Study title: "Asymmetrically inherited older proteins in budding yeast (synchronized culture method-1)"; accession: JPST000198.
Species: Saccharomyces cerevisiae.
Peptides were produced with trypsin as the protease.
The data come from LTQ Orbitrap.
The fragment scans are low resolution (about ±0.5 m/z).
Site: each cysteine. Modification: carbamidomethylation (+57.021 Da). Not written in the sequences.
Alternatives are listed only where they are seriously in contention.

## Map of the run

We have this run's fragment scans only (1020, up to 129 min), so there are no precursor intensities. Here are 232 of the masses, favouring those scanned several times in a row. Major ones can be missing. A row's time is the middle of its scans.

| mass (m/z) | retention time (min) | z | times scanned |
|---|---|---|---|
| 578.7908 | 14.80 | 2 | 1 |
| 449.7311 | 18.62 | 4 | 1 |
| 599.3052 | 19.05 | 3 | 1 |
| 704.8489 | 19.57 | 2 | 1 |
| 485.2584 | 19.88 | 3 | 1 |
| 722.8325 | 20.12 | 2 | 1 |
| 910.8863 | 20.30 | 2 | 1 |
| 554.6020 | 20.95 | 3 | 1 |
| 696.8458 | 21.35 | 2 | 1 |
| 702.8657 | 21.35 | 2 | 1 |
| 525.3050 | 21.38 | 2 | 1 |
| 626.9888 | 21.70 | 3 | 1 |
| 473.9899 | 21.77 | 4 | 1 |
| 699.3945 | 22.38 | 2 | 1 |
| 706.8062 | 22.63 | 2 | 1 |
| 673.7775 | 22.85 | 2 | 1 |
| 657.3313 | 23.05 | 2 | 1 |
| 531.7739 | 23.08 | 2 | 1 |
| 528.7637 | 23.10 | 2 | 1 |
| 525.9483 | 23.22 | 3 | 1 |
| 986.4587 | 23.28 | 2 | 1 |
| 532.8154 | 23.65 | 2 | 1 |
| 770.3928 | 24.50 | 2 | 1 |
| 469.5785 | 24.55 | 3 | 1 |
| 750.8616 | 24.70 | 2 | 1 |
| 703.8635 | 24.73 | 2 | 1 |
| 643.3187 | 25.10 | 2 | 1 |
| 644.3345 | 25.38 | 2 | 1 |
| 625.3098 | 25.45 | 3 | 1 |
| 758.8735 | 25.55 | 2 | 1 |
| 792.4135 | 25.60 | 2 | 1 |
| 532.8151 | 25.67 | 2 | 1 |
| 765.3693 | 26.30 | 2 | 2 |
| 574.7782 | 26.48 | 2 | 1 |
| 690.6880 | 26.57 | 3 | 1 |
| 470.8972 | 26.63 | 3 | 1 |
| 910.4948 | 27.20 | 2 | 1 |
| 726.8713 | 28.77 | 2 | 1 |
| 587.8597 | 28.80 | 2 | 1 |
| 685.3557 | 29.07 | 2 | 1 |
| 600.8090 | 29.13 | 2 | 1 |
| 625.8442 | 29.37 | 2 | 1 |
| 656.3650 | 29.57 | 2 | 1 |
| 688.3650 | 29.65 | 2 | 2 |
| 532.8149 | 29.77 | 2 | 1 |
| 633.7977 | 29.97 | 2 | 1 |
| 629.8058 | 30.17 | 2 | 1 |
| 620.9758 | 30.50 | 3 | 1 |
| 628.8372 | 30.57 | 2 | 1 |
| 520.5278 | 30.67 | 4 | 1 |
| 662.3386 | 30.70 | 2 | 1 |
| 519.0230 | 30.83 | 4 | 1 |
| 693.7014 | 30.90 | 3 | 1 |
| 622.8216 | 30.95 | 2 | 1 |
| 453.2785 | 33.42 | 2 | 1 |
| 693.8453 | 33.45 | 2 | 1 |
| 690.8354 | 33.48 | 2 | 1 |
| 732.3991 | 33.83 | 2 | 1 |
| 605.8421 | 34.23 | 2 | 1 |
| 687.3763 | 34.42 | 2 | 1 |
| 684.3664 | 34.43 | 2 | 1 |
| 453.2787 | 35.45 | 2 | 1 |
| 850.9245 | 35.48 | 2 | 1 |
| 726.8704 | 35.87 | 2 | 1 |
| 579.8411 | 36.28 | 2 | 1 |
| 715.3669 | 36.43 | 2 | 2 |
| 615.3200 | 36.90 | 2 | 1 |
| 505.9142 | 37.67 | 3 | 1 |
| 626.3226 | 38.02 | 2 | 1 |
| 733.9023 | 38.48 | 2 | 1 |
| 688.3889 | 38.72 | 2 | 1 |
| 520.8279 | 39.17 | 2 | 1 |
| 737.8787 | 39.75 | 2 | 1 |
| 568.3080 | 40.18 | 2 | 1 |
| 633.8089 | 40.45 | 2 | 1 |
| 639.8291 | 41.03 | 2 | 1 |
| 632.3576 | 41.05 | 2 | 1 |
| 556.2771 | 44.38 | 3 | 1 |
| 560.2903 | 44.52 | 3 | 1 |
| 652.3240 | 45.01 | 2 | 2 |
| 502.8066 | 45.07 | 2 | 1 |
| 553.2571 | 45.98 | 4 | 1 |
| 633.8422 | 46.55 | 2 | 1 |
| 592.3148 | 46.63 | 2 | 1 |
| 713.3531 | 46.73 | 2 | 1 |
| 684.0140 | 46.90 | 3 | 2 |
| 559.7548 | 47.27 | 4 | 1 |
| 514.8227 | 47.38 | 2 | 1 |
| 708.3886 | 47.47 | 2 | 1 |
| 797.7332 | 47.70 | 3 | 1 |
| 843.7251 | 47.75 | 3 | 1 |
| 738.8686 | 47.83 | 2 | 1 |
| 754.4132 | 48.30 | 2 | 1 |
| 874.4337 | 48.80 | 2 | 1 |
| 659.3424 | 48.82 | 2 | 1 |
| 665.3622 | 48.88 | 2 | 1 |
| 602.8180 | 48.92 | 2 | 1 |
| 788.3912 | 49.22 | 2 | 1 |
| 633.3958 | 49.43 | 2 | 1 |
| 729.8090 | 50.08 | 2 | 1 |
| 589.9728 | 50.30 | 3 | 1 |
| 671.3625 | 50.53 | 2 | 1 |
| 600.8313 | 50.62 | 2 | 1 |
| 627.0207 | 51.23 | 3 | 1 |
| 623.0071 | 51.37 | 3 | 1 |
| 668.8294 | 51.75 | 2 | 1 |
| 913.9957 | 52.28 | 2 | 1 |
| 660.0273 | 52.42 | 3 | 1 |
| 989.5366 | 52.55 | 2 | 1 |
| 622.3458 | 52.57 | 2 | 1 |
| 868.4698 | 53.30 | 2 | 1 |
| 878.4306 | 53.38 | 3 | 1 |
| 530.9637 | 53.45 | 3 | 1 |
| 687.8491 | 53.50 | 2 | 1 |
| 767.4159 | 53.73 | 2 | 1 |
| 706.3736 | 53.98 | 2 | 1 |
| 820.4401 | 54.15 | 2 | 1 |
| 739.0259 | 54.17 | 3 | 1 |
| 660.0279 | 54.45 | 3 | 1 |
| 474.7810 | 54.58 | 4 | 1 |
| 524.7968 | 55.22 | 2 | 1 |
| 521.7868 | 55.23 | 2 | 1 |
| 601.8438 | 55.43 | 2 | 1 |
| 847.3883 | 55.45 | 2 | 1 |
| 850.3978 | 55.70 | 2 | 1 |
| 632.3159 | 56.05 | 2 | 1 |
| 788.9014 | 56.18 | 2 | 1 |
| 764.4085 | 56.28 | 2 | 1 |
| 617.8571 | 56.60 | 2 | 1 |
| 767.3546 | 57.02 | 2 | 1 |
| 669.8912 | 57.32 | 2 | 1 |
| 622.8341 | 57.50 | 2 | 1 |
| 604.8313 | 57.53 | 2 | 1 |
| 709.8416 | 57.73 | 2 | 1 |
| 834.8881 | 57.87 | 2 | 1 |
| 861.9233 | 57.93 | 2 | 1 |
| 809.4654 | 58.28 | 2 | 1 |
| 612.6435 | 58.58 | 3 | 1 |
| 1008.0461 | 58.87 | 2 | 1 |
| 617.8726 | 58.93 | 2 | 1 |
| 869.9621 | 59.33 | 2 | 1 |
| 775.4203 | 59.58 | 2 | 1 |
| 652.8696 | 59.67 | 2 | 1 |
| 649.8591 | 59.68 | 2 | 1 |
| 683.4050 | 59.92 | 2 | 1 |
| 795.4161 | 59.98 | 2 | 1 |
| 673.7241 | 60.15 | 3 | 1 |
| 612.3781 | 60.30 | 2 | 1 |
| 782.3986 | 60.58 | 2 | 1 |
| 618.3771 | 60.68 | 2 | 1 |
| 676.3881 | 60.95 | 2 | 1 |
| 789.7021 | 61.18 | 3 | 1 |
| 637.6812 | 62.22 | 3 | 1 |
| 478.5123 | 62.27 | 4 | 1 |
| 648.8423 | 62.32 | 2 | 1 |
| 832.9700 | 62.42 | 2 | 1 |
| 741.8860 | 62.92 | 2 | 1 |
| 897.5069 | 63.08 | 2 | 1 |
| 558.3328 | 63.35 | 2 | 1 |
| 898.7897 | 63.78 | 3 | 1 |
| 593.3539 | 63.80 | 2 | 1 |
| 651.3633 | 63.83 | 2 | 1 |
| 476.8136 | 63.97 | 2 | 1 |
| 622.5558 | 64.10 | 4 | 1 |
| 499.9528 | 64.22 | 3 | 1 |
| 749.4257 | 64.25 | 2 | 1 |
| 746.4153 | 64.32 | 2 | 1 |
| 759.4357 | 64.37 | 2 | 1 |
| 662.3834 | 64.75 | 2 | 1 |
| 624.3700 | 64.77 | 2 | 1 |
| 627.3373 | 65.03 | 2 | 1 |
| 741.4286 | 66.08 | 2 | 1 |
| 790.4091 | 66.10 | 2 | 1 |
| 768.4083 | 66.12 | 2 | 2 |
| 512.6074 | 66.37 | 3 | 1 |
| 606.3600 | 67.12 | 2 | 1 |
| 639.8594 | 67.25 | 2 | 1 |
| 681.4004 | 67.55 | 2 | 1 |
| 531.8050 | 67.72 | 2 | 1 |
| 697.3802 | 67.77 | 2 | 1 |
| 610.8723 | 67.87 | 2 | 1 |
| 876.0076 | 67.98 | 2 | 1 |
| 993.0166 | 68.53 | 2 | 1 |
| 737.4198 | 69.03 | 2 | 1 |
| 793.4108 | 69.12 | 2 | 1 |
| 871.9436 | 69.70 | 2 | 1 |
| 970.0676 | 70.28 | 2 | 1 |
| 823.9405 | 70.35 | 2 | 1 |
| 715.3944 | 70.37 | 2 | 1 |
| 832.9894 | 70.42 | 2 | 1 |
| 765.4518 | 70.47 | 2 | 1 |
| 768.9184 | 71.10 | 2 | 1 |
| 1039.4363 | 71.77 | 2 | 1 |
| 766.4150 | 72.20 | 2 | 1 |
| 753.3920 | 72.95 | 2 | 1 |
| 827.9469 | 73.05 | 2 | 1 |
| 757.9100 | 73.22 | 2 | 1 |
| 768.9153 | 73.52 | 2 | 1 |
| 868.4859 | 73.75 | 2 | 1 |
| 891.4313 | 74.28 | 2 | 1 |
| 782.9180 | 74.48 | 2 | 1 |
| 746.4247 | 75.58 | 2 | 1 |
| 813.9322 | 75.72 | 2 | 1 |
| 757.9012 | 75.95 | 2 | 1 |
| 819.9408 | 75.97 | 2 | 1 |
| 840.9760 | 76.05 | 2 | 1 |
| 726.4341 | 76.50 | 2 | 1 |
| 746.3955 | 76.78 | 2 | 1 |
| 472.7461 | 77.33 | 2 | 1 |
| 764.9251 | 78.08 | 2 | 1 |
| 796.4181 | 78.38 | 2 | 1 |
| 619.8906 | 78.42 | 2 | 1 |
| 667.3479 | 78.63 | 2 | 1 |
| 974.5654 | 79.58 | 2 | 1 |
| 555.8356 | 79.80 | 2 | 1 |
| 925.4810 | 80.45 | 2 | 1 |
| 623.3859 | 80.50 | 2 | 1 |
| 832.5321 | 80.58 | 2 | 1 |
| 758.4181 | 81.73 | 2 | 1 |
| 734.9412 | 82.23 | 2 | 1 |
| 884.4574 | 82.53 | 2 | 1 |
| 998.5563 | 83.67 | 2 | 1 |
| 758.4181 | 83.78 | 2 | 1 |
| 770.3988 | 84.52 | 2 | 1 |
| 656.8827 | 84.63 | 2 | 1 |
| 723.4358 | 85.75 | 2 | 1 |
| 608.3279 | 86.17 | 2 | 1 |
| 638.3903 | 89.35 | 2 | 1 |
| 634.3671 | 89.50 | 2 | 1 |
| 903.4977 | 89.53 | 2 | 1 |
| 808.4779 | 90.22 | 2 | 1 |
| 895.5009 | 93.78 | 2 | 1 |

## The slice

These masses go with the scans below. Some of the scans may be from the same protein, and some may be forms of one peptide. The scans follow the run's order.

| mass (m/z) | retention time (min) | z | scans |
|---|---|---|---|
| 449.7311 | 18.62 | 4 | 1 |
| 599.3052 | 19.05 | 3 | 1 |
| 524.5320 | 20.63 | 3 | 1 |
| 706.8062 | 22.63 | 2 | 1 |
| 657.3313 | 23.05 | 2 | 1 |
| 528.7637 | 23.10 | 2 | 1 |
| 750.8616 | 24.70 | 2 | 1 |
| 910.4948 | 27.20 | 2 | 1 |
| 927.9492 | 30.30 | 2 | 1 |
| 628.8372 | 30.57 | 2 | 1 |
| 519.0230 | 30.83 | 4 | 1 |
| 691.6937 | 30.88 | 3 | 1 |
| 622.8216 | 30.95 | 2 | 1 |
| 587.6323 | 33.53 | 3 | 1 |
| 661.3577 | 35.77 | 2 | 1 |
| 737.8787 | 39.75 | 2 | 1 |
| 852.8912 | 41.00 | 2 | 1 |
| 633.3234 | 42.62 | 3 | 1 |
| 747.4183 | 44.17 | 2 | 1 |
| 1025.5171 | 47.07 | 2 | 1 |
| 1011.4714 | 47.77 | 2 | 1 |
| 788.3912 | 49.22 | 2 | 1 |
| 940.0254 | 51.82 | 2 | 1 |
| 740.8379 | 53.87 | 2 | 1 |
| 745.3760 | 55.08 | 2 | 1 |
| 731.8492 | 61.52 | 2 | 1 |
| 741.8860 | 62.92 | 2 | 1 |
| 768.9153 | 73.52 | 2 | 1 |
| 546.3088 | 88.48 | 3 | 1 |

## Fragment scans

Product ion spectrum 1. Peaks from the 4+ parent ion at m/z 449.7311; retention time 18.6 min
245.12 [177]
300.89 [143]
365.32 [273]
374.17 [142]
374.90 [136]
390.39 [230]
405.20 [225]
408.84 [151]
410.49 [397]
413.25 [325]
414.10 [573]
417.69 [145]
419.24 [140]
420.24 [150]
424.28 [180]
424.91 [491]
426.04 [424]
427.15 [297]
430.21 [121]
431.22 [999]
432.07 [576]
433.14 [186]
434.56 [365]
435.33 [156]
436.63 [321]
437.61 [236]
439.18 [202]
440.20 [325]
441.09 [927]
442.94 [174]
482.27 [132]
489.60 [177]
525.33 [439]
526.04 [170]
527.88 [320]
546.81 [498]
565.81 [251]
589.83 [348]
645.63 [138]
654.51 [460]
Candidate sequences:
* TGGHRPQISDEEVSKR	50%
* TGGHRPQLSDEEVSKR	50%
These differ only by I and L, which have the same mass.
Peak annotations for the first candidate:
390.39 → y3
424.28 → b8^2
525.33 → b10^2
527.88 → y13^3
546.81 → y14^3
565.81 → y15^3
589.83 → b11^2
654.51 → b12^2

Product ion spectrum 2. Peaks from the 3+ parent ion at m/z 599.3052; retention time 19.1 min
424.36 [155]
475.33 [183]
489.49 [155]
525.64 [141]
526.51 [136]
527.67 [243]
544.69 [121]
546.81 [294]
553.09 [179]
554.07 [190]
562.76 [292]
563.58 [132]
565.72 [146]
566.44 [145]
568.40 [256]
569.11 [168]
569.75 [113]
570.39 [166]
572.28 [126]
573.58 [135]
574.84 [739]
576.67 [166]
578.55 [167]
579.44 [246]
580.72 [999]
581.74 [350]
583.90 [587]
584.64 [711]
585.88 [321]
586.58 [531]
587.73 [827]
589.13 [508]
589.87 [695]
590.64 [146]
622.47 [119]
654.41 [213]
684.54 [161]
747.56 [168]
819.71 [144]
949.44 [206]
Candidate sequences:
* TGGHRPQISDEEVSKR	45%
* TGGHRPQLSDEEVSKR	45%
These differ only by I and L, which have the same mass.
Peak annotations for the first candidate:
424.36 → b8^2
475.33 → y8^2
489.49 → y4
525.64 → b10^2
546.81 → y14^3
589.87 → b11^2
654.41 → b12^2
747.56 → b14^2 or y6
819.71 → y14^2
949.44 → y8

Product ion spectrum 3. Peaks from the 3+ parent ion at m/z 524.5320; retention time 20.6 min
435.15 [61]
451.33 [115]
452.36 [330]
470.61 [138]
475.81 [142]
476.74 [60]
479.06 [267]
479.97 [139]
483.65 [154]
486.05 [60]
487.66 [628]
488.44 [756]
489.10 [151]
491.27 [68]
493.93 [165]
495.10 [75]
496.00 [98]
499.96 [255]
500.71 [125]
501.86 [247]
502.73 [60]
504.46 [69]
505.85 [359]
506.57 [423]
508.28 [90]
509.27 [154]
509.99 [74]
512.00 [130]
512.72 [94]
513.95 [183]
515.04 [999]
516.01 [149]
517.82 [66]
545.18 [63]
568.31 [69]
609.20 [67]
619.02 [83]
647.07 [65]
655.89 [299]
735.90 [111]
Candidate sequences:
* TCGHVFCENCCK	90%
Peak annotations:
509.27 → y7^2
655.89 → y10^2
735.90 → y11^2

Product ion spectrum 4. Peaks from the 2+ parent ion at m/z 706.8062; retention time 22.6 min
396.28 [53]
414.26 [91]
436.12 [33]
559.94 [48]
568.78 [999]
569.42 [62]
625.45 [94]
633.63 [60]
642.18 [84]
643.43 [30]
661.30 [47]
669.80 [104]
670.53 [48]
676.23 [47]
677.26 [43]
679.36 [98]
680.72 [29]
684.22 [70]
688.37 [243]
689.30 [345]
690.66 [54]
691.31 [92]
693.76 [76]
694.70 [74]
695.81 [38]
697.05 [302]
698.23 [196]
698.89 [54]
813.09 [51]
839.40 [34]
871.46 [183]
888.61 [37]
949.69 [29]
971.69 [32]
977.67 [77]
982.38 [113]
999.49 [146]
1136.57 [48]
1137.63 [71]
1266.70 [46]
Candidate sequences:
* YIHQCQFCEK	99%
Peak annotations:
396.28 → b3-H2O
414.26 → b3
568.78 → y8^2
625.45 → y9^2
871.46 → y6
977.67 → b7
982.38 → y7-NH3
999.49 → y7
1136.57 → y8
1137.63 → b8
1266.70 → b9

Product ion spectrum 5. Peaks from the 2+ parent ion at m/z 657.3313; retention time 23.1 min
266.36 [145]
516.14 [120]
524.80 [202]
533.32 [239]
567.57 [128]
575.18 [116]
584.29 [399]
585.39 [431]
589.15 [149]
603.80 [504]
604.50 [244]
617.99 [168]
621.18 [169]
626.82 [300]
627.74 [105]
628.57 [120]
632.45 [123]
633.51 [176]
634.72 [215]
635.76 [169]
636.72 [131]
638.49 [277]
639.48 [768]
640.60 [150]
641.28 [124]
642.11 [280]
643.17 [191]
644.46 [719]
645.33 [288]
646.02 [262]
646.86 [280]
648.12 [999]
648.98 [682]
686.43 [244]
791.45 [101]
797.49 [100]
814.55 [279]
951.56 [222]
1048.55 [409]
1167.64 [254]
Candidate sequences:
* FTNHQYQELK[Label:13C(6)]	99%
Peak annotations:
266.36 → y2
533.32 → y8^2
584.29 → y9^2
628.57 → b5
648.12 → prec-H2O^2
686.43 → y5
791.45 → b6
797.49 → y6-NH3
814.55 → y6
951.56 → y7
1048.55 → b8

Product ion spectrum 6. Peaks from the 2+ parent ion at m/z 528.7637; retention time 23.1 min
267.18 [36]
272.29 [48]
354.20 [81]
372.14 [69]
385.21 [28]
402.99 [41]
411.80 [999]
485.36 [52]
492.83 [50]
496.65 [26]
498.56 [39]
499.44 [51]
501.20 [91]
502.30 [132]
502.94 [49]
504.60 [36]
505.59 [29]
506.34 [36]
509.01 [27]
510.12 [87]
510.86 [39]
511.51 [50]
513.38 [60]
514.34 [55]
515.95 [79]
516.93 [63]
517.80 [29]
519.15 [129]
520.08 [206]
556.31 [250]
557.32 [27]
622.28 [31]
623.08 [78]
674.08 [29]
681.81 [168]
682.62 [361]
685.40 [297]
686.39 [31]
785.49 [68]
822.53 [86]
Candidate sequences:
* SFHEGNLPR	99%
Peak annotations:
272.29 → y2
354.20 → b3-H2O
372.14 → b3
385.21 → y3
411.80 → y7^2
499.44 → y4
501.20 → b4
520.08 → prec-H2O^2
556.31 → y5
557.32 → y5 13C
685.40 → y6
686.39 → y6 13C
785.49 → b7
822.53 → y7

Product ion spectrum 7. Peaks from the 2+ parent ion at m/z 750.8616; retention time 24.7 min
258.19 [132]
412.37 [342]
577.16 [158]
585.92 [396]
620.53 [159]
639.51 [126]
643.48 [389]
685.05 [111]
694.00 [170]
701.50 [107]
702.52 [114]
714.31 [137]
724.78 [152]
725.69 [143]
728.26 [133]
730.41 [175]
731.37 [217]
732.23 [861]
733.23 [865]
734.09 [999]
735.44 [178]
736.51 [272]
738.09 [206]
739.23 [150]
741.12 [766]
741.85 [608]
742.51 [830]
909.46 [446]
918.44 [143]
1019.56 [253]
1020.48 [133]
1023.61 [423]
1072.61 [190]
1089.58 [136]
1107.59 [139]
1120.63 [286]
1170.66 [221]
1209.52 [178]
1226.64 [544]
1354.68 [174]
Candidate sequences:
* NTDFNGVNNIHQK	99%
Peak annotations:
258.19 → y2-NH3
412.37 → y3
585.92 → y10^2
639.51 → y5
643.48 → y11^2
685.05 → y12-H2O^2
694.00 → y12^2
730.41 → b7-H2O
731.37 → b7-NH3
735.44 → y6-H2O
736.51 → y6-NH3
741.85 → prec-H2O^2
909.46 → y8
1023.61 → y9
1072.61 → b10-NH3
1089.58 → b10
1170.66 → y10
1209.52 → b11-NH3
1226.64 → b11
1354.68 → b12

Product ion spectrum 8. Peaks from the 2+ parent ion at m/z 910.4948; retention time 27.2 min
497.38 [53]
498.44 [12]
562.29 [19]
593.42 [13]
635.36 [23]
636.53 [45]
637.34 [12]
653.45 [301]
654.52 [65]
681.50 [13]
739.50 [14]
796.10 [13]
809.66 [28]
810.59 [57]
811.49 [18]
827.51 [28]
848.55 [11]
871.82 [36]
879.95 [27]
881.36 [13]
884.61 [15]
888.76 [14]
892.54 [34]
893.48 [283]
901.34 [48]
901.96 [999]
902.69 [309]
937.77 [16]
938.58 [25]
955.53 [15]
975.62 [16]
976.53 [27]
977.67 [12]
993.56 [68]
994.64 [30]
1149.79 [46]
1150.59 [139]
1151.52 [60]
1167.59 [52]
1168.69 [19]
Candidate sequences:
* LNGVIGVDVSGGVETNGVK[Label:13C(6)]	35%
* other	65%
Peak annotations:
497.38 → b5
498.44 → b5 13C
653.45 → y6 or b7
809.66 → y8
901.96 → prec-H2O^2
993.56 → b11-H2O
1150.59 → y12-NH3 or b13-NH3

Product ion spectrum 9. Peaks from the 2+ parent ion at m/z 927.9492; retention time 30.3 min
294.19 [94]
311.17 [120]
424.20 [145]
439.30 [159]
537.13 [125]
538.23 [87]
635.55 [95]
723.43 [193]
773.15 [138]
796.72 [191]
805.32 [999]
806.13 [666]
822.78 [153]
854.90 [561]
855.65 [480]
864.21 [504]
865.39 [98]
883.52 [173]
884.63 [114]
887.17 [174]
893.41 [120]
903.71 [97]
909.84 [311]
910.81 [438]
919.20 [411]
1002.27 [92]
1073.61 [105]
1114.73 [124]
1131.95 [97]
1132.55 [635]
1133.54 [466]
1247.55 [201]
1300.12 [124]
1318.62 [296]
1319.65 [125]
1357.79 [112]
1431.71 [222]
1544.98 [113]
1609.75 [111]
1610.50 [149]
Candidate sequences:
* NPVILADACCSRHDVK	99%
Peak annotations:
294.19 → b3-NH3
311.17 → b3
424.20 → b4
723.43 → b7
773.15 → y13^2
805.32 → b14^2
822.78 → y14^2
854.90 → b15^2
883.52 → y7-H2O
884.63 → y7-H2O 13C
919.20 → prec-H2O^2
1132.55 → y9
1133.54 → y9 13C
1247.55 → y10
1318.62 → y11
1319.65 → y11 13C
1357.79 → b12
1431.71 → y12
1609.75 → b14

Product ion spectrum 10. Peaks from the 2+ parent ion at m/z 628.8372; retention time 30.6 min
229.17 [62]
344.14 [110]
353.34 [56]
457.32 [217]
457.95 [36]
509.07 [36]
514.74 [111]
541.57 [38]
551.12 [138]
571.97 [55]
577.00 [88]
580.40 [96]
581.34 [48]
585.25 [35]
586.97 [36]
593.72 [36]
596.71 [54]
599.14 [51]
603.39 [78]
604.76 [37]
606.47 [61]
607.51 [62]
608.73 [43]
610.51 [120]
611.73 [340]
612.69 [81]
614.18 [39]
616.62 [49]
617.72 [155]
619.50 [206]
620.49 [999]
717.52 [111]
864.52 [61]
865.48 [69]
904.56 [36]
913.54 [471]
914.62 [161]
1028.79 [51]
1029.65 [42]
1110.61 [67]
Candidate sequences:
* NNDPVHNISLK[Label:13C(6)]	99%
Peak annotations:
229.17 → b2
344.14 → b3
353.34 → y3
457.32 → y8^2
514.74 → y9^2
571.97 → y10^2
580.40 → y5
581.34 → y5 13C
717.52 → y6
904.56 → b8
913.54 → y8
914.62 → y8 13C

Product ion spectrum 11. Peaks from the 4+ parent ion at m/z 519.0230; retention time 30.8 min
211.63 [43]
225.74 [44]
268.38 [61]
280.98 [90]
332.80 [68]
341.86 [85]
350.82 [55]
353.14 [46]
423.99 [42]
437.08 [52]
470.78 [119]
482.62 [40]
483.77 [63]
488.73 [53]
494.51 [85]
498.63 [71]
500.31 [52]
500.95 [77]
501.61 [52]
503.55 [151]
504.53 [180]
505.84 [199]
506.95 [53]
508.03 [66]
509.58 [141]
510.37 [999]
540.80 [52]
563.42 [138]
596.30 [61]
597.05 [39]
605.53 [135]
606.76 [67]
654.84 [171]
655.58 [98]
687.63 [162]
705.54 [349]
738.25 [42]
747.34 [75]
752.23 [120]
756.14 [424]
Candidate sequences:
* VRPPITTVEHAGDESSLHK	99%
Peak annotations:
225.74 → b4^2
332.80 → b6^2
350.82 → y6^2
353.14 → b3
470.78 → y13^3
504.53 → y14^3
540.80 → y10^2
563.42 → b5
605.53 → y11^2
654.84 → y12^2
687.63 → b13^2
705.54 → y13^2
752.23 → b14^2
756.14 → y14^2

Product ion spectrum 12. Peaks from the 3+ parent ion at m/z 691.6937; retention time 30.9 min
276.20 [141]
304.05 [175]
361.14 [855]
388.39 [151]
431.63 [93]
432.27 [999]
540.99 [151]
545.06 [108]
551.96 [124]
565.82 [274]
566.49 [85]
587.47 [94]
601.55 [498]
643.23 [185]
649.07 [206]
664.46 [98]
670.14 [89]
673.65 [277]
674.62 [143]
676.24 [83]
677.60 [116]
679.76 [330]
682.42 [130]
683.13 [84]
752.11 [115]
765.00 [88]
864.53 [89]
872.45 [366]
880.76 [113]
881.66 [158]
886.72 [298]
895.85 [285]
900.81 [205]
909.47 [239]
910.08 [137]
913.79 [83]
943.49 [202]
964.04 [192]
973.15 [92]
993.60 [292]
Candidate sequences:
* VRPPITTVEHAGDESSLHK	99%
Peak annotations:
361.14 → y10^3
432.27 → b4-H2O
540.99 → y10^2
565.82 → b10^2
601.55 → b11^2
643.23 → b18^3
664.46 → b6
682.42 → y6-H2O
752.11 → b14^2
864.53 → b8
872.45 → y8
886.72 → b17-H2O^2
895.85 → b17^2
909.47 → y17^2
943.49 → y9
964.04 → b18^2
993.60 → b9

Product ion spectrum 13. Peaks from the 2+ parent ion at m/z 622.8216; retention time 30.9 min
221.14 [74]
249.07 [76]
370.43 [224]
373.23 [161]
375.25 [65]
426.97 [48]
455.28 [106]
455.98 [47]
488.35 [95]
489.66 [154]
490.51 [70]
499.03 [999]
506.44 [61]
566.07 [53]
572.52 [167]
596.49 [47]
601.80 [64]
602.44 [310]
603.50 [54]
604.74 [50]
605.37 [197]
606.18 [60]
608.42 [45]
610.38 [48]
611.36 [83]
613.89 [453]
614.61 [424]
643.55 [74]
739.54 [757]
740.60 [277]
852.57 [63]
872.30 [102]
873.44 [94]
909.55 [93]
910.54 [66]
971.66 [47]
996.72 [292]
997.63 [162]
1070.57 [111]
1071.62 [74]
Candidate sequences:
* TFSGIHNDVVR	99%
Peak annotations:
221.14 → a2
249.07 → b2
370.43 → y6^2 or b7-H2O^2
373.23 → y3
375.25 → b4-H2O
426.97 → y7^2
455.28 → y8^2
488.35 → y4
499.03 → y9^2
506.44 → b5
572.52 → y10^2
602.44 → y5
603.50 → y5 13C
613.89 → prec-H2O^2
643.55 → b6
739.54 → y6
740.60 → y6 13C
852.57 → y7
872.30 → b8
909.55 → y8
910.54 → y8 13C
971.66 → b9
996.72 → y9
997.63 → y9 13C
1070.57 → b10
1071.62 → b10 13C

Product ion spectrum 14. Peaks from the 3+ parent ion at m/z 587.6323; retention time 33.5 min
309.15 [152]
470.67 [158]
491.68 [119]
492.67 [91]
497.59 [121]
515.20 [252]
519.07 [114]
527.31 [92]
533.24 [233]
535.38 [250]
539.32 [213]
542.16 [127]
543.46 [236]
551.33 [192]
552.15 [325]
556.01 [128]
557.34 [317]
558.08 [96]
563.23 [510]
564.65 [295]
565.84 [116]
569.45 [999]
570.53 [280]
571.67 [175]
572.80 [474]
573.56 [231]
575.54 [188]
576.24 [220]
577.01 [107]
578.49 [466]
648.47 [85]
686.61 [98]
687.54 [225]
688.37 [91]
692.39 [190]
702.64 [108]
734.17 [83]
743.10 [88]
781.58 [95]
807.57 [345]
Candidate sequences:
* HTHIQYCELNAIQK[Label:13C(6)]	35%
* other	65%
Peak annotations:
309.15 → b5^2
470.67 → b7^2
535.38 → b8^2
572.80 → y9^2
692.39 → y6

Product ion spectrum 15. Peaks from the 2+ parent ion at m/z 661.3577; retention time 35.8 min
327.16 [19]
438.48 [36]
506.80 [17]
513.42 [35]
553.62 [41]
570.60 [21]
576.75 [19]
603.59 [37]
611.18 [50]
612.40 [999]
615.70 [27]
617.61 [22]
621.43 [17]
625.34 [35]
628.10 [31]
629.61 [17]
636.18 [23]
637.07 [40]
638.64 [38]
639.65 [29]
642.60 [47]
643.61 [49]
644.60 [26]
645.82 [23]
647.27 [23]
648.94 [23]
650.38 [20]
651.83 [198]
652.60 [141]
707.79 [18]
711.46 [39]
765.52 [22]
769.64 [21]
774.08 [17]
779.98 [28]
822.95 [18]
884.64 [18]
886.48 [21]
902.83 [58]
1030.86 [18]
Candidate sequences:
* YQQHIVDLSGR[Label:13C(6)]	30%
* other	70%
Peak annotations:
438.48 → y4
553.62 → y5
642.60 → a5
765.52 → y7
769.64 → b6
902.83 → y8

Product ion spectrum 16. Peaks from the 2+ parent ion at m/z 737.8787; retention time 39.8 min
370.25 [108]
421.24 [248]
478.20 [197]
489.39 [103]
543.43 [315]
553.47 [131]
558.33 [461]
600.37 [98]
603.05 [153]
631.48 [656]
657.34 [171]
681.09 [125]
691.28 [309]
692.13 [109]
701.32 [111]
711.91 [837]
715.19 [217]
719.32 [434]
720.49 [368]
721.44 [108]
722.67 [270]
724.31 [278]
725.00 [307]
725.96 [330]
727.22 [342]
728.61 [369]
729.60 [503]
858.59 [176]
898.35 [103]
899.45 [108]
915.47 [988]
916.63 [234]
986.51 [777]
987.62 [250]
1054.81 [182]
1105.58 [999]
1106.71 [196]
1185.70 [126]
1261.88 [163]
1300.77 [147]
Candidate sequences:
* NVGVLAGNSVHMDR[Label:13C(6)]	45%
* other	55%
Peak annotations:
370.25 → b4
553.47 → y10^2
603.05 → y11^2
631.48 → y12^2
681.09 → y13^2
728.61 → prec-H2O^2
1105.58 → y10
1106.71 → y10 13C
1261.88 → y12

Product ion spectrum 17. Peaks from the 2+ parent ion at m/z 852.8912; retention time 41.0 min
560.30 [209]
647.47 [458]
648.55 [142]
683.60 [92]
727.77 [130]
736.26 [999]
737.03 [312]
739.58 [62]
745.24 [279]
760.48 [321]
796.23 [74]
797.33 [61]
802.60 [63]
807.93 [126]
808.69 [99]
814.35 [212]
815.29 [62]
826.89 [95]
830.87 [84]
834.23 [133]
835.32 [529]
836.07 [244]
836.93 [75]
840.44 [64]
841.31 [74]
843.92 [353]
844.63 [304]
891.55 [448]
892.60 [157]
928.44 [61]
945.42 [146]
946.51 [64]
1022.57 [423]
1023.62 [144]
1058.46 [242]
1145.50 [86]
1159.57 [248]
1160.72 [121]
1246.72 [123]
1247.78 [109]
Candidate sequences:
* TDQNSHMMLSGNLTR	99%
Peak annotations:
560.30 → y5
647.47 → y6
648.55 → y6 13C
745.24 → y13^2
760.48 → y7
796.23 → b7-H2O
802.60 → y14^2
814.35 → b7
815.29 → b7 13C
843.92 → prec-H2O^2
891.55 → y8
892.60 → y8 13C
928.44 → b8-NH3
945.42 → b8
946.51 → b8 13C
1022.57 → y9
1023.62 → y9 13C
1058.46 → b9
1145.50 → b10
1159.57 → y10
1160.72 → y10 13C
1246.72 → y11
1247.78 → y11 13C

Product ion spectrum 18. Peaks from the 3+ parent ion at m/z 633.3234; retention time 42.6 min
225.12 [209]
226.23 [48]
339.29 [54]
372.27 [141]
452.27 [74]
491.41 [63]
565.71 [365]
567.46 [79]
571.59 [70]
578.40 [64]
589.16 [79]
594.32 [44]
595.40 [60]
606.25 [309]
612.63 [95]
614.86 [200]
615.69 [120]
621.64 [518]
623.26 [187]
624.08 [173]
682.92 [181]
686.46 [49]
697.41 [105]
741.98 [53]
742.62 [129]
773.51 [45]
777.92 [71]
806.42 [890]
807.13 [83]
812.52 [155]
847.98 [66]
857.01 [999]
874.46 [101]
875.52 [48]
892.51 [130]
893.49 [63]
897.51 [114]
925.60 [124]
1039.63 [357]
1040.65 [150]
Candidate sequences:
* NATGALLNMTHSEENR[Label:13C(6)]K[Label:13C(6)]	90%
Peak annotations:
595.40 → y16^3
606.25 → b12^2
623.26 → b7-H2O
742.62 → y12^2
777.92 → y13^2
806.42 → y14^2
847.98 → y15-H2O^2
857.01 → y15^2
892.51 → y16^2

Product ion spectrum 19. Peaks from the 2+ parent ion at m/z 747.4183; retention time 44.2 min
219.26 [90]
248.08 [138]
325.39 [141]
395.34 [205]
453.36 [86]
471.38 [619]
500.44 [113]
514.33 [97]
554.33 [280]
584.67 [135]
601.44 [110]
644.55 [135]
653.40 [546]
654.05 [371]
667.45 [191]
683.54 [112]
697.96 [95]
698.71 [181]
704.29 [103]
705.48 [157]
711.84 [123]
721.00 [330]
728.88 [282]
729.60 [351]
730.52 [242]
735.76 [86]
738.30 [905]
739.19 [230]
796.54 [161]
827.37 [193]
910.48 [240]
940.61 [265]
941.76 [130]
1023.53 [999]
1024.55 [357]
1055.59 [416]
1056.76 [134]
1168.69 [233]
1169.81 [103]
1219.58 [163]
Candidate sequences:
* STHLDLENIPVKK	99%
Peak annotations:
453.36 → y4-H2O
471.38 → y4
554.33 → b5
644.55 → y11-H2O^2
653.40 → y11^2
667.45 → b6
738.30 → prec-H2O^2
796.54 → b7
910.48 → b8
940.61 → y8
941.76 → y8 13C
1023.53 → b9
1024.55 → b9 13C
1055.59 → y9
1056.76 → y9 13C
1168.69 → y10
1169.81 → y10 13C
1219.58 → b11

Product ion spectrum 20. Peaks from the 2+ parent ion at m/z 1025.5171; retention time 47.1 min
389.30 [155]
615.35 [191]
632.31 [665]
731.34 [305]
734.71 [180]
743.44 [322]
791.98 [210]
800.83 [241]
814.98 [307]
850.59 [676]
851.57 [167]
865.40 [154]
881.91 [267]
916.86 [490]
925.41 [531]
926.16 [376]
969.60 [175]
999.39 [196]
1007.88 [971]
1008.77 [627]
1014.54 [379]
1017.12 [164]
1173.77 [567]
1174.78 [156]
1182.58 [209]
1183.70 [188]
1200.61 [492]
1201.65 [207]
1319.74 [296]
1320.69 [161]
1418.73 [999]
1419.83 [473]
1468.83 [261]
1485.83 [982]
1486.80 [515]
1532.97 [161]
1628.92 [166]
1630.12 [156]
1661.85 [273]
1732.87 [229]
Candidate sequences:
* SISYNPSQHSVLVNEANGK[Label:13C(6)]	90%
Peak annotations:
731.34 → b7-H2O
743.44 → y14^2
800.83 → y15^2
850.59 → y8
851.57 → y8 13C
881.91 → y16^2
925.41 → y17^2
1014.54 → b9
1173.77 → y11
1174.78 → y11 13C
1182.58 → b11-H2O
1183.70 → b11-H2O 13C
1200.61 → b11
1201.65 → b11 13C
1468.83 → y14-NH3
1485.83 → y14
1486.80 → y14 13C

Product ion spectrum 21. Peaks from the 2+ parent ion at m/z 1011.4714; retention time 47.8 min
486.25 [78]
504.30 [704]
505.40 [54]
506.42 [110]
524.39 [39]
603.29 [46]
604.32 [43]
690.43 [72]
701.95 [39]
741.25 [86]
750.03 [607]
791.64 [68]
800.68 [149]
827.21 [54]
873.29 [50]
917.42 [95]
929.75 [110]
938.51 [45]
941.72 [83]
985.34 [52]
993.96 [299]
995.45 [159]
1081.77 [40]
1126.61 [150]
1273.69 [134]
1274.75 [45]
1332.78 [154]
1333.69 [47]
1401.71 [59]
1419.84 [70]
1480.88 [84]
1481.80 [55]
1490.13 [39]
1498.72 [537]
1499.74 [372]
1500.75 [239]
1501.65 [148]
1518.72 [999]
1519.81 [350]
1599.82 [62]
Candidate sequences:
* STAYTPQFGQNHSVPMEK	99%
Peak annotations:
486.25 → y4-H2O
504.30 → y4
505.40 → y4 13C
506.42 → b5-H2O
524.39 → b5
690.43 → y6
750.03 → y13^2
791.64 → y14-H2O^2
800.68 → y14^2
917.42 → y16^2
938.51 → b17^2
941.72 → y8
1126.61 → y10
1273.69 → y11
1274.75 → y11 13C
1332.78 → b12
1333.69 → b12 13C
1419.84 → b13
1498.72 → y13
1499.74 → y13 13C
1518.72 → b14
1519.81 → b14 13C
1599.82 → y14

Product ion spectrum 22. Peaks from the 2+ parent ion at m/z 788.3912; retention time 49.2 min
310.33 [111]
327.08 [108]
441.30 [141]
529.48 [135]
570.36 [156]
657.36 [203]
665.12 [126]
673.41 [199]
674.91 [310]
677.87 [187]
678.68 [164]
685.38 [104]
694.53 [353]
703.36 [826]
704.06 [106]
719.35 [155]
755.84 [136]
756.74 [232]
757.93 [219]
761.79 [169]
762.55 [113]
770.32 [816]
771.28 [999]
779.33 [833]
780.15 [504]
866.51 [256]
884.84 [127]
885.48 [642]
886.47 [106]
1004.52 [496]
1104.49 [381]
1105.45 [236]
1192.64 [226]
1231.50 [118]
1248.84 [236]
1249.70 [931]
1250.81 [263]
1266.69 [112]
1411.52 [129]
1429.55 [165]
Candidate sequences:
* AVGVGSTLNNSEMYK[Label:13C(6)]	99%
Peak annotations:
327.08 → b4
674.91 → y12^2
685.38 → b8
694.53 → y13-H2O^2
703.36 → y13^2
779.33 → prec-H2O^2
1004.52 → y8
1192.64 → y10
1249.70 → y11
1250.81 → y11 13C

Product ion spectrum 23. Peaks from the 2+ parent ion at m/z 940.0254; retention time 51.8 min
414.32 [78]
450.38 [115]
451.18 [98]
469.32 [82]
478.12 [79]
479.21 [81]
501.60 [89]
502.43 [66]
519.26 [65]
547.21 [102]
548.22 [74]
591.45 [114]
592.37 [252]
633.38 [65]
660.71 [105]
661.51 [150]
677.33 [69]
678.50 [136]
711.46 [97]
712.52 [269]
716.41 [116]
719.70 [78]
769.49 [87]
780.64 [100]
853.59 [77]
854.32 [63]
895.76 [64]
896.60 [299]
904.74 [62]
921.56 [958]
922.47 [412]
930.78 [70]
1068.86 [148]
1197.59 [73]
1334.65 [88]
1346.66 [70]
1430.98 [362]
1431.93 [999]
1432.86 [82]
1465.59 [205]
Candidate sequences:
* TAFK[Label:13C(6)]PHELTESVLPAAR[Label:13C(6)]	35%
* other	65%
Peak annotations:
719.70 → y7
780.64 → y14^2
854.32 → y15^2
1346.66 → b12

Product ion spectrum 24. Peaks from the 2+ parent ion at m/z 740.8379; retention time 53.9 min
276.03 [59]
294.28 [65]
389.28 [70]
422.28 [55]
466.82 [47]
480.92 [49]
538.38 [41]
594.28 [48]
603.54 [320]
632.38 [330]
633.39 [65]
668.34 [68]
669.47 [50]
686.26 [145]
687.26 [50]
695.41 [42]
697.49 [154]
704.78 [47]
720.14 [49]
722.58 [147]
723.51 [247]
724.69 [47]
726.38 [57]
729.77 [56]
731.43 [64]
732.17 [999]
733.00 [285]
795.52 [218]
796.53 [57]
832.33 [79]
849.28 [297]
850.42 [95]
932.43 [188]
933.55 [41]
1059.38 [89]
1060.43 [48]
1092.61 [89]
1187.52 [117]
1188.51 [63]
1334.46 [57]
Candidate sequences:
* CDICHYPIQFK	99%
Peak annotations:
276.03 → b2
294.28 → y2
389.28 → b3
422.28 → y3
466.82 → y7^2
603.54 → y9^2
632.38 → y5
633.39 → y5 13C
668.34 → b5-H2O
686.26 → b5
687.26 → b5 13C
732.17 → prec-H2O^2
795.52 → y6
796.53 → y6 13C
832.33 → b6-NH3
849.28 → b6
850.42 → b6 13C
932.43 → y7
933.55 → y7 13C
1059.38 → b8
1060.43 → b8 13C
1092.61 → y8
1187.52 → b9
1334.46 → b10

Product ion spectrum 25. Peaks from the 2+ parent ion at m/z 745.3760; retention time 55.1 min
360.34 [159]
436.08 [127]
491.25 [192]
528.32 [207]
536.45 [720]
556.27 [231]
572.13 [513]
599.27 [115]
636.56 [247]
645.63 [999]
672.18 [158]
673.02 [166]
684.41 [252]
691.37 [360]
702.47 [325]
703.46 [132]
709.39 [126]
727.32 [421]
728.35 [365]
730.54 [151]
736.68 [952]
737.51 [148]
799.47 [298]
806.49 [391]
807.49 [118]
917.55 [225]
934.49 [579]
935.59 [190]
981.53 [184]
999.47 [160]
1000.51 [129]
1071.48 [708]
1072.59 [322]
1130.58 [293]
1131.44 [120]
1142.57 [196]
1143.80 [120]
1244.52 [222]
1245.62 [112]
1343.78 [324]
Candidate sequences:
* SLFAHQDSIMNVK	99%
Peak annotations:
360.34 → y3
491.25 → y4
528.32 → a5
536.45 → y9^2
556.27 → b5
572.13 → y10^2
636.56 → y11-H2O^2
645.63 → y11^2
684.41 → b6
691.37 → y6
736.68 → prec-H2O^2
799.47 → b7
806.49 → y7
807.49 → y7 13C
917.55 → y8-NH3
934.49 → y8
935.59 → y8 13C
981.53 → b9-H2O
999.47 → b9
1000.51 → b9 13C
1071.48 → y9
1072.59 → y9 13C
1130.58 → b10
1131.44 → b10 13C
1142.57 → y10
1244.52 → b11
1245.62 → b11 13C
1343.78 → b12

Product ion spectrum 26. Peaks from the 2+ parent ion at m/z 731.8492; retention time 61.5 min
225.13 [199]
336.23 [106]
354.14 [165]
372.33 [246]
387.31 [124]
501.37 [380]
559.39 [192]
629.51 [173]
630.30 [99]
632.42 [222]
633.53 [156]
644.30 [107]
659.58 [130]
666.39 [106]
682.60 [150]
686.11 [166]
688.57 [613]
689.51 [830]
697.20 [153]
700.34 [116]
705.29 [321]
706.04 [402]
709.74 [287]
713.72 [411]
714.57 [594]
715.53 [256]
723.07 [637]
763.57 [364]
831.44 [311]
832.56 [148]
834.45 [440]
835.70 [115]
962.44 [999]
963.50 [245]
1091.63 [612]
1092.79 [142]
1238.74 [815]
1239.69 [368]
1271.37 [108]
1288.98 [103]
Candidate sequences:
* SHFEQAMMNVIR	99%
Peak annotations:
225.13 → b2
354.14 → b3-H2O
372.33 → b3
387.31 → y3
501.37 → y4 or b4
629.51 → b5
632.42 → y5
688.57 → y11^2
700.34 → b6
723.07 → prec-H2O^2
763.57 → y6
831.44 → b7
832.56 → b7 13C
834.45 → y7
962.44 → y8 or b8
1091.63 → y9
1092.79 → y9 13C
1238.74 → y10
1239.69 → y10 13C

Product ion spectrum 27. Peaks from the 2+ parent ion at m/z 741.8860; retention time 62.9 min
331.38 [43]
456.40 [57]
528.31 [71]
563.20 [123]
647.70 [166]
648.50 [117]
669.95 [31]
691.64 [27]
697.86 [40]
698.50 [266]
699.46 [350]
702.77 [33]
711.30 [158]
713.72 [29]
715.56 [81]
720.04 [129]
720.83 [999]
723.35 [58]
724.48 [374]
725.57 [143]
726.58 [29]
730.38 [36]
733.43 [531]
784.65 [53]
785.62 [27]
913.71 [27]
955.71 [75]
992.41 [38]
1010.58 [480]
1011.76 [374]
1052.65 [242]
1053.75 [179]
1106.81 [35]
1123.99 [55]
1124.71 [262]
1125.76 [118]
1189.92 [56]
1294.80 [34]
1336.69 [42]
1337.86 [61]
Candidate sequences:
* TSGINPEHLSFFK[Label:13C(6)]	99%
Peak annotations:
331.38 → a4
456.40 → b5-NH3
563.20 → y9^2
647.70 → y5
691.64 → y12^2
699.46 → b7
784.65 → y6
785.62 → y6 13C
913.71 → y7
1010.58 → y8
1011.76 → y8 13C
1106.81 → y9-H2O
1124.71 → y9
1125.76 → y9 13C
1294.80 → y11

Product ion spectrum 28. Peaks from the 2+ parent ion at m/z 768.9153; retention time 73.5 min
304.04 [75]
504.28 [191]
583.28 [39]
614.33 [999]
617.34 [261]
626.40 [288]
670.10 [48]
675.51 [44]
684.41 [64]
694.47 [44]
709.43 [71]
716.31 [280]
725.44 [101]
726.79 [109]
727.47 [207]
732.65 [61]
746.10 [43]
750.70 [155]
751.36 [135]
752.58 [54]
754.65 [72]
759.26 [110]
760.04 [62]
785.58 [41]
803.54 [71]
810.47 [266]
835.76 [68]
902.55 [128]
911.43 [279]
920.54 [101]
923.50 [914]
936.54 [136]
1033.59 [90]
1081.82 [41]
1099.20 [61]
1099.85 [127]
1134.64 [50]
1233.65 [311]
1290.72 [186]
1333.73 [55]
Candidate sequences:
* YVHLITPVPGGVGPM	99%
Peak annotations:
304.04 → y3
614.33 → y7
617.34 → b12^2
626.40 → b5
694.47 → b14^2
709.43 → b6-H2O
727.47 → b6
810.47 → y9
911.43 → y10
923.50 → b8
1134.64 → b11
1233.65 → b12
1290.72 → b13

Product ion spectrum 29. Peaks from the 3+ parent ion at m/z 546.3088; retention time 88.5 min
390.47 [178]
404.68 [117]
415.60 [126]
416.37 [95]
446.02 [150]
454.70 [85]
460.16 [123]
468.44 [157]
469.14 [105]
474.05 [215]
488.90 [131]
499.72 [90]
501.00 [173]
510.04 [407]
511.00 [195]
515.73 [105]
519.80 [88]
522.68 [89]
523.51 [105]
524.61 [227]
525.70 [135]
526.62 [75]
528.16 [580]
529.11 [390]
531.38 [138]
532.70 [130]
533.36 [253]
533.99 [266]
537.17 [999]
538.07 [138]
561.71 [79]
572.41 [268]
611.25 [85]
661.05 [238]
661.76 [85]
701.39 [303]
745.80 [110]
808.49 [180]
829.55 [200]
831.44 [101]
Candidate sequences: not identified

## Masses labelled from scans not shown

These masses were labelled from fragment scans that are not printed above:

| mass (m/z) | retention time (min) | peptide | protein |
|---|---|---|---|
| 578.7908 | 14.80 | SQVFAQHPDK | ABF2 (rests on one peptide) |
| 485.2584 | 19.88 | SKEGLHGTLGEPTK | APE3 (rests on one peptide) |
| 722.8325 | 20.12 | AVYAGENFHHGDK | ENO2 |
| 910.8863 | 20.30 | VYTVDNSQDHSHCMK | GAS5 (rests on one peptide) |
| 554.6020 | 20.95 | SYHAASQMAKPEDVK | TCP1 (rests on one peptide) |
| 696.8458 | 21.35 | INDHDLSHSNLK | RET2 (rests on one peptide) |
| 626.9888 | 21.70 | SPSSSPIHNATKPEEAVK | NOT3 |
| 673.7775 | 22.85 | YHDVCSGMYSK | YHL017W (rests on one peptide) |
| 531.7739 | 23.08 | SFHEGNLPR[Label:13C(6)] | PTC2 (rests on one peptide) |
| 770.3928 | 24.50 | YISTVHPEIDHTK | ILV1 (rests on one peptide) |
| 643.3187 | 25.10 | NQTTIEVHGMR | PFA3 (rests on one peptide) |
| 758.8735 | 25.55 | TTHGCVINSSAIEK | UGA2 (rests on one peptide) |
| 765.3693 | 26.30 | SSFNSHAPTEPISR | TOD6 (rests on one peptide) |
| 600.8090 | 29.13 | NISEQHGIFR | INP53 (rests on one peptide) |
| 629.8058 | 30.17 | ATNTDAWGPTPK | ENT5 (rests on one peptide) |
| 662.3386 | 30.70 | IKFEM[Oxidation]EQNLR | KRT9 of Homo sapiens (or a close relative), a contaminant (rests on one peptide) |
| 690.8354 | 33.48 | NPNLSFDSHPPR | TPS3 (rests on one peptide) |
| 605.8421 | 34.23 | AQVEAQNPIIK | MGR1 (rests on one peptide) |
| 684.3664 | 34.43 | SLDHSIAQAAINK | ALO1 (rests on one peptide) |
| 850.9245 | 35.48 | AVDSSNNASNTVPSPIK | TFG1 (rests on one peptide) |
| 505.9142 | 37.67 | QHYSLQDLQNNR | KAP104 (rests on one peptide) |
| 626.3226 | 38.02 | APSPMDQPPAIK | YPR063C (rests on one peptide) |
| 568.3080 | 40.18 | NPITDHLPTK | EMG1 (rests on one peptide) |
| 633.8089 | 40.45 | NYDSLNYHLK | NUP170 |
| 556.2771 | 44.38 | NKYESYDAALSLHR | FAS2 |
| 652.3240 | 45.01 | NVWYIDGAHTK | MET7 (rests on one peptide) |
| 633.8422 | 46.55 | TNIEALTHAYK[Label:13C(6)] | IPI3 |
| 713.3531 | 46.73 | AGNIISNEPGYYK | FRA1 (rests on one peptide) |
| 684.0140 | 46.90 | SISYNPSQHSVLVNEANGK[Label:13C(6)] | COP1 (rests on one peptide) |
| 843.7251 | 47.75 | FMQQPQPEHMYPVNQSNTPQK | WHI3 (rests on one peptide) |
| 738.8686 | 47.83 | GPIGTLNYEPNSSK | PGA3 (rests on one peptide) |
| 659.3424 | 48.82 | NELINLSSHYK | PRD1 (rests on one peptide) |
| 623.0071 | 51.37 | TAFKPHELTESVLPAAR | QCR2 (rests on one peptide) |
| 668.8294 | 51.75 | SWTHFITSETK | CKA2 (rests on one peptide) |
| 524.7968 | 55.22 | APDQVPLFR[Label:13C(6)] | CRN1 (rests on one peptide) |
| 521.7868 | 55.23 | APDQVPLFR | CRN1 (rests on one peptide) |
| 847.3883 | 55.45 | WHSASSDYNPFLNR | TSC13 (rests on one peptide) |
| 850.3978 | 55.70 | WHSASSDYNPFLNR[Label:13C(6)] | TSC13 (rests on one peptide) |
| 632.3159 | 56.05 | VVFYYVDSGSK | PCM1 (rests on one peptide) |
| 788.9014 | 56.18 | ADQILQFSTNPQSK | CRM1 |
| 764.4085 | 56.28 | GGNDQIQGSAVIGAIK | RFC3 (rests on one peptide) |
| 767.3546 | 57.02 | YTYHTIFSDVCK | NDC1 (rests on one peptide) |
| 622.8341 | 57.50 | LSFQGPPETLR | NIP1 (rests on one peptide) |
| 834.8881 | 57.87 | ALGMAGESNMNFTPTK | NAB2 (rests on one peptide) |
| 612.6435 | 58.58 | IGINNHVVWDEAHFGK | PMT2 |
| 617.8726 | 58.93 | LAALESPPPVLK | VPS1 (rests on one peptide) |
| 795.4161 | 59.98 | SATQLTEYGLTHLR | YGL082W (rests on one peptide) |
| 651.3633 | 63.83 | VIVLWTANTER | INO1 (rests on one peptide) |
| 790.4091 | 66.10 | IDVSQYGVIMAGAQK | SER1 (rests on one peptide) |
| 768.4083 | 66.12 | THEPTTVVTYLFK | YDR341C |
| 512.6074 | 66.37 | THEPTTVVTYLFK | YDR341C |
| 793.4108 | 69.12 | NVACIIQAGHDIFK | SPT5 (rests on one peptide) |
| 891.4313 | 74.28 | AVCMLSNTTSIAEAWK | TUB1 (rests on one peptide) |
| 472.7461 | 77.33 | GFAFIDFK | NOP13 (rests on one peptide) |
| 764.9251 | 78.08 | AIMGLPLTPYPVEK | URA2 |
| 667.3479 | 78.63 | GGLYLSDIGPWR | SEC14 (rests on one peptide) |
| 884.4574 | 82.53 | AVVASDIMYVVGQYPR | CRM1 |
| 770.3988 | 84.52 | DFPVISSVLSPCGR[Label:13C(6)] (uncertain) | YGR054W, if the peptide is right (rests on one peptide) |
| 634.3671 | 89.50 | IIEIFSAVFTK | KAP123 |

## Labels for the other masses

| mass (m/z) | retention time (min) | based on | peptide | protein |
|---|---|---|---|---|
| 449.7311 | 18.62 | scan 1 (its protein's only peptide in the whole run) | TGGHRPQISDEEVSKR (I or L uncertain) | YLR361C-A (rests on one peptide) |
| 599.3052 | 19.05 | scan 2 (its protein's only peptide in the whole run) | TGGHRPQISDEEVSKR (I or L uncertain) | YLR361C-A (rests on one peptide) |
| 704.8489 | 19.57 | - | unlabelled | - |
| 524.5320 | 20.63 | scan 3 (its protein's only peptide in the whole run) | TCGHVFCENCCK | BRE1 (rests on one peptide) |
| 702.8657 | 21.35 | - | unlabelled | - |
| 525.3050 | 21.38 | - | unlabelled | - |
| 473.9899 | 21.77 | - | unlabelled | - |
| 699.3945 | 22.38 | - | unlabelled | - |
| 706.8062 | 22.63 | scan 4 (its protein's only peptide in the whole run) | YIHQCQFCEK | MOT3 (rests on one peptide) |
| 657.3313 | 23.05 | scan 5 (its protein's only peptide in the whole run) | FTNHQYQELK[Label:13C(6)] | POL2 (rests on one peptide) |
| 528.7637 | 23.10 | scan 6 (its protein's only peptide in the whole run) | SFHEGNLPR | PTC2 (rests on one peptide) |
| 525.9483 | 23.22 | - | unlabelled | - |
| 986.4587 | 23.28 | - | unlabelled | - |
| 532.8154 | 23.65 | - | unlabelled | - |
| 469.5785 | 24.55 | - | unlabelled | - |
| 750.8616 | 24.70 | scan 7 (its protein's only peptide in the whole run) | NTDFNGVNNIHQK | SFP1 (rests on one peptide) |
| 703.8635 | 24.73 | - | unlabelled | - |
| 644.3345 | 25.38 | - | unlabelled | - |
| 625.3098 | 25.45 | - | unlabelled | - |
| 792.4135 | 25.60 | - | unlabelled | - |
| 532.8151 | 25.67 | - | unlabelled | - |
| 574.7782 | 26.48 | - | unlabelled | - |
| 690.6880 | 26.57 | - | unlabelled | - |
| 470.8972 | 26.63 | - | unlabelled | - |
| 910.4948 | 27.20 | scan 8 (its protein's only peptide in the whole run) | LNGVIGVDVSGGVETNGVK[Label:13C(6)] (only a guess) | TRP1, if the peptide is right (rests on one peptide) |
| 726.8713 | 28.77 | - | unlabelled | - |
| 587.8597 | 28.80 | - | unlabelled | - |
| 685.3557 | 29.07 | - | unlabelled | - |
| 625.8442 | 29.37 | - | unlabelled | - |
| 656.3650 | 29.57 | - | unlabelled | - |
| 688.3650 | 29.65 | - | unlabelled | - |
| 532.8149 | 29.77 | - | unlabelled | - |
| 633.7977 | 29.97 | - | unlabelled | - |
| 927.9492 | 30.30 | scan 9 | NPVILADACCSRHDVK | PDC1 |
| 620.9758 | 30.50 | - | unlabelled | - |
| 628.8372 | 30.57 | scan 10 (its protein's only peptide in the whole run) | NNDPVHNISLK[Label:13C(6)] | KAP120 (rests on one peptide) |
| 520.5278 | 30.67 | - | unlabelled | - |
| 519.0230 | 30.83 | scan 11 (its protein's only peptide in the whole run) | VRPPITTVEHAGDESSLHK | TES1 (rests on one peptide) |
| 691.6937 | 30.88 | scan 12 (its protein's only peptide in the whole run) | VRPPITTVEHAGDESSLHK | TES1 (rests on one peptide) |
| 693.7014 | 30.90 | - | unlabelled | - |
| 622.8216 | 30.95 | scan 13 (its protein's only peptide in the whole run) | TFSGIHNDVVR | DOA1 (rests on one peptide) |
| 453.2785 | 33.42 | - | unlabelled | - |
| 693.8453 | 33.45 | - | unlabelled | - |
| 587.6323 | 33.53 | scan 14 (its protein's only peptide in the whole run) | HTHIQYCELNAIQK[Label:13C(6)] (only a guess) | FUN30, if the peptide is right (rests on one peptide) |
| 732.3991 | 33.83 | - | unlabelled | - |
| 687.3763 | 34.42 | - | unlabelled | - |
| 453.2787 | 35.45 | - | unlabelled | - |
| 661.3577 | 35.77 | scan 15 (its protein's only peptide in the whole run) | YQQHIVDLSGR[Label:13C(6)] (only a guess) | RIA1, if the peptide is right (rests on one peptide) |
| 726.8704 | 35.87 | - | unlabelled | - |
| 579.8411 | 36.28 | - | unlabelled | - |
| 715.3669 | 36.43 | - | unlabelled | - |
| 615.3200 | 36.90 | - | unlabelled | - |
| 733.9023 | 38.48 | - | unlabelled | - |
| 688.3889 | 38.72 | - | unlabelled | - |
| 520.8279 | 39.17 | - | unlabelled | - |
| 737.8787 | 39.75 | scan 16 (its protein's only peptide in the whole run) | NVGVLAGNSVHMDR[Label:13C(6)] (only a guess) | REX2, if the peptide is right (rests on one peptide) |
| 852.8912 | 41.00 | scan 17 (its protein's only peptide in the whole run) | TDQNSHMMLSGNLTR | CAP2 (rests on one peptide) |
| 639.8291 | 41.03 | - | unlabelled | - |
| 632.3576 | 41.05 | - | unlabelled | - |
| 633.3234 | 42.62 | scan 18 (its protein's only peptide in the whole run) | NATGALLNMTHSEENR[Label:13C(6)]K[Label:13C(6)] | VAC8 (rests on one peptide) |
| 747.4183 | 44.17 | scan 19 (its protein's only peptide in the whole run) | STHLDLENIPVKK | BBC1 (rests on one peptide) |
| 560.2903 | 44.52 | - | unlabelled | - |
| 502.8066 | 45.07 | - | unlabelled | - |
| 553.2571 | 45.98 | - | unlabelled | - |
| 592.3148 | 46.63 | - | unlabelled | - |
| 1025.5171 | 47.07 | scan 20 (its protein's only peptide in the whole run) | SISYNPSQHSVLVNEANGK[Label:13C(6)] | COP1 (rests on one peptide) |
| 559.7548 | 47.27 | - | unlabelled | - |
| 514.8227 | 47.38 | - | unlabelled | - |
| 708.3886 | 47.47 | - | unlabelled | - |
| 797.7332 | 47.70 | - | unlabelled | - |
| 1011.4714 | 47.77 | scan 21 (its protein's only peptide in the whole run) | STAYTPQFGQNHSVPMEK | SEC16 (rests on one peptide) |
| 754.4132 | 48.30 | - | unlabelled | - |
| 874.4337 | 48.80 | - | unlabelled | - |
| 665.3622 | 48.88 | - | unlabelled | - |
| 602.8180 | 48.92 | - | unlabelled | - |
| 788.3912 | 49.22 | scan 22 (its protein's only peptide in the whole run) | AVGVGSTLNNSEMYK[Label:13C(6)] | SPN1 (rests on one peptide) |
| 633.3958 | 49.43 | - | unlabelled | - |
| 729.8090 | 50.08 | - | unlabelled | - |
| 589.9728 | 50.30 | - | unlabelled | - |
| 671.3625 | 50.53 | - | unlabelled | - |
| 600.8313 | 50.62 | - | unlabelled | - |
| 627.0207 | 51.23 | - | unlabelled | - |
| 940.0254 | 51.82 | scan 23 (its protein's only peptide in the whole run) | TAFK[Label:13C(6)]PHELTESVLPAAR[Label:13C(6)] (only a guess) | QCR2, if the peptide is right (rests on one peptide) |
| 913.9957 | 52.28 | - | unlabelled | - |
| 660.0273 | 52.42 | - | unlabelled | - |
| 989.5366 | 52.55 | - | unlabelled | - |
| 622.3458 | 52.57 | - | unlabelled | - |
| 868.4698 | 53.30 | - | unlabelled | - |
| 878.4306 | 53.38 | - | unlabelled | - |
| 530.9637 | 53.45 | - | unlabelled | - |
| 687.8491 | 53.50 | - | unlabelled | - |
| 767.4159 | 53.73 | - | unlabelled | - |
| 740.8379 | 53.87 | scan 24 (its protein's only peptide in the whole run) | CDICHYPIQFK | SSM4 (rests on one peptide) |
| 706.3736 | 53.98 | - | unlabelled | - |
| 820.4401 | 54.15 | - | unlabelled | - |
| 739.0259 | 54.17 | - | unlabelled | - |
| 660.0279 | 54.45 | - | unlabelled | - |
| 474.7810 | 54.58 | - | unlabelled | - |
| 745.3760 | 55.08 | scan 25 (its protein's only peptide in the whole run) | SLFAHQDSIMNVK | DIP2 (rests on one peptide) |
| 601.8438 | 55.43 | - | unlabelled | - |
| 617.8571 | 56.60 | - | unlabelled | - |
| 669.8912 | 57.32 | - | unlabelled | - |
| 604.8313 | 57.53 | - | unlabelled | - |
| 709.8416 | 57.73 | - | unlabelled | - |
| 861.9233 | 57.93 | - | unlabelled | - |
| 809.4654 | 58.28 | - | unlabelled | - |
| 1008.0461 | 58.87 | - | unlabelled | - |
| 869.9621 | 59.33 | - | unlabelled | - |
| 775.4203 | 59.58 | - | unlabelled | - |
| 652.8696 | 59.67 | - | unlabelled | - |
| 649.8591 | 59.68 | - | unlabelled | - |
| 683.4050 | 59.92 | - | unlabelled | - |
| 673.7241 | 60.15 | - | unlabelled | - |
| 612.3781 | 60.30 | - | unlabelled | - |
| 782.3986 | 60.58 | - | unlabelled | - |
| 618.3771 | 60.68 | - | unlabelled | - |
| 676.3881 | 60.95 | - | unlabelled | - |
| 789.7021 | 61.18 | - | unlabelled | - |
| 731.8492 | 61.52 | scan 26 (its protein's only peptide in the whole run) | SHFEQAMMNVIR | TRM44 (rests on one peptide) |
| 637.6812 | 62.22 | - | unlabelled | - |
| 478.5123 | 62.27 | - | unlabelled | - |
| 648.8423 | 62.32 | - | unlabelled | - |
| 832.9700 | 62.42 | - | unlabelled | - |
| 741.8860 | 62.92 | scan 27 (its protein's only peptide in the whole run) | TSGINPEHLSFFK[Label:13C(6)] | TOM1 (rests on one peptide) |
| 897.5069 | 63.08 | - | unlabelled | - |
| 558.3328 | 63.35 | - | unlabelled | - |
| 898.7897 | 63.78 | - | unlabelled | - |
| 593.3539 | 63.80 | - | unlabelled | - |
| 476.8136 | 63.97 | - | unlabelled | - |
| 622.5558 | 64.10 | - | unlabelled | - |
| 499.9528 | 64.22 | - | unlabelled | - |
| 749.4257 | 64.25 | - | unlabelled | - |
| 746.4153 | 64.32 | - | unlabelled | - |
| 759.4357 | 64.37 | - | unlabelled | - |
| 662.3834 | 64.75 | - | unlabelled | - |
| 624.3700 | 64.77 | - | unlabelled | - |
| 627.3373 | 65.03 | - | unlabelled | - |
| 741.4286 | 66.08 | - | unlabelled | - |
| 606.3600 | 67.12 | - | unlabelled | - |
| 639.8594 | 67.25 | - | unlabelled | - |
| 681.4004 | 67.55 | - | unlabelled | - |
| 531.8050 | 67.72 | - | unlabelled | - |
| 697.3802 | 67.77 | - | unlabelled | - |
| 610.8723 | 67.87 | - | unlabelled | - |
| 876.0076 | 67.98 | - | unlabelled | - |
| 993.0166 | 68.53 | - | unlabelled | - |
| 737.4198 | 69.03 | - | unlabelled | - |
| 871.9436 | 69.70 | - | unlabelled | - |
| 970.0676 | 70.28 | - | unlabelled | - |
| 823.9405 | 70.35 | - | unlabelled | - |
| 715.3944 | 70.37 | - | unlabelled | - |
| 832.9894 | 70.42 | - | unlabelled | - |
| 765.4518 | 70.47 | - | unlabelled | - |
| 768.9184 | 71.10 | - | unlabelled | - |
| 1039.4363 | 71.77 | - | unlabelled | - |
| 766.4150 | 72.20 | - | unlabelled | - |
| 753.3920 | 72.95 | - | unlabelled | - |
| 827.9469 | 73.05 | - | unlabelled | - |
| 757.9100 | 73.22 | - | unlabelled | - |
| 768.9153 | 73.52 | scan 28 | YVHLITPVPGGVGPM | ADE3 |
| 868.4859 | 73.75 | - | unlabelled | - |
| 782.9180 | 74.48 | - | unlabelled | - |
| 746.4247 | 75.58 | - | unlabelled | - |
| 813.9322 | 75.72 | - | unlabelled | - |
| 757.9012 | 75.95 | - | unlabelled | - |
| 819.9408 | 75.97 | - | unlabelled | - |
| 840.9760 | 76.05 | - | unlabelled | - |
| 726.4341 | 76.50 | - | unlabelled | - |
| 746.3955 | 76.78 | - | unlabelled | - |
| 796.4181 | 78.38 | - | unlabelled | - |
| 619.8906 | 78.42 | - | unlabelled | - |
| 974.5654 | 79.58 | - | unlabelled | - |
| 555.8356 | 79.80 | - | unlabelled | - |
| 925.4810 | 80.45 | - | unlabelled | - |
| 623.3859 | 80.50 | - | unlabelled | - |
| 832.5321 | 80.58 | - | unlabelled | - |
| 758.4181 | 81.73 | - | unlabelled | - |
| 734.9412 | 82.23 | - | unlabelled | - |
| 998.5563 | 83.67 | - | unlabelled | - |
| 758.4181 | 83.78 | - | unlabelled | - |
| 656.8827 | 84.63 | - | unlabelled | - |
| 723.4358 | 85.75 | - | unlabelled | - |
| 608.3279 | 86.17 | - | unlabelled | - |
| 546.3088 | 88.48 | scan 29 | unlabelled | - |
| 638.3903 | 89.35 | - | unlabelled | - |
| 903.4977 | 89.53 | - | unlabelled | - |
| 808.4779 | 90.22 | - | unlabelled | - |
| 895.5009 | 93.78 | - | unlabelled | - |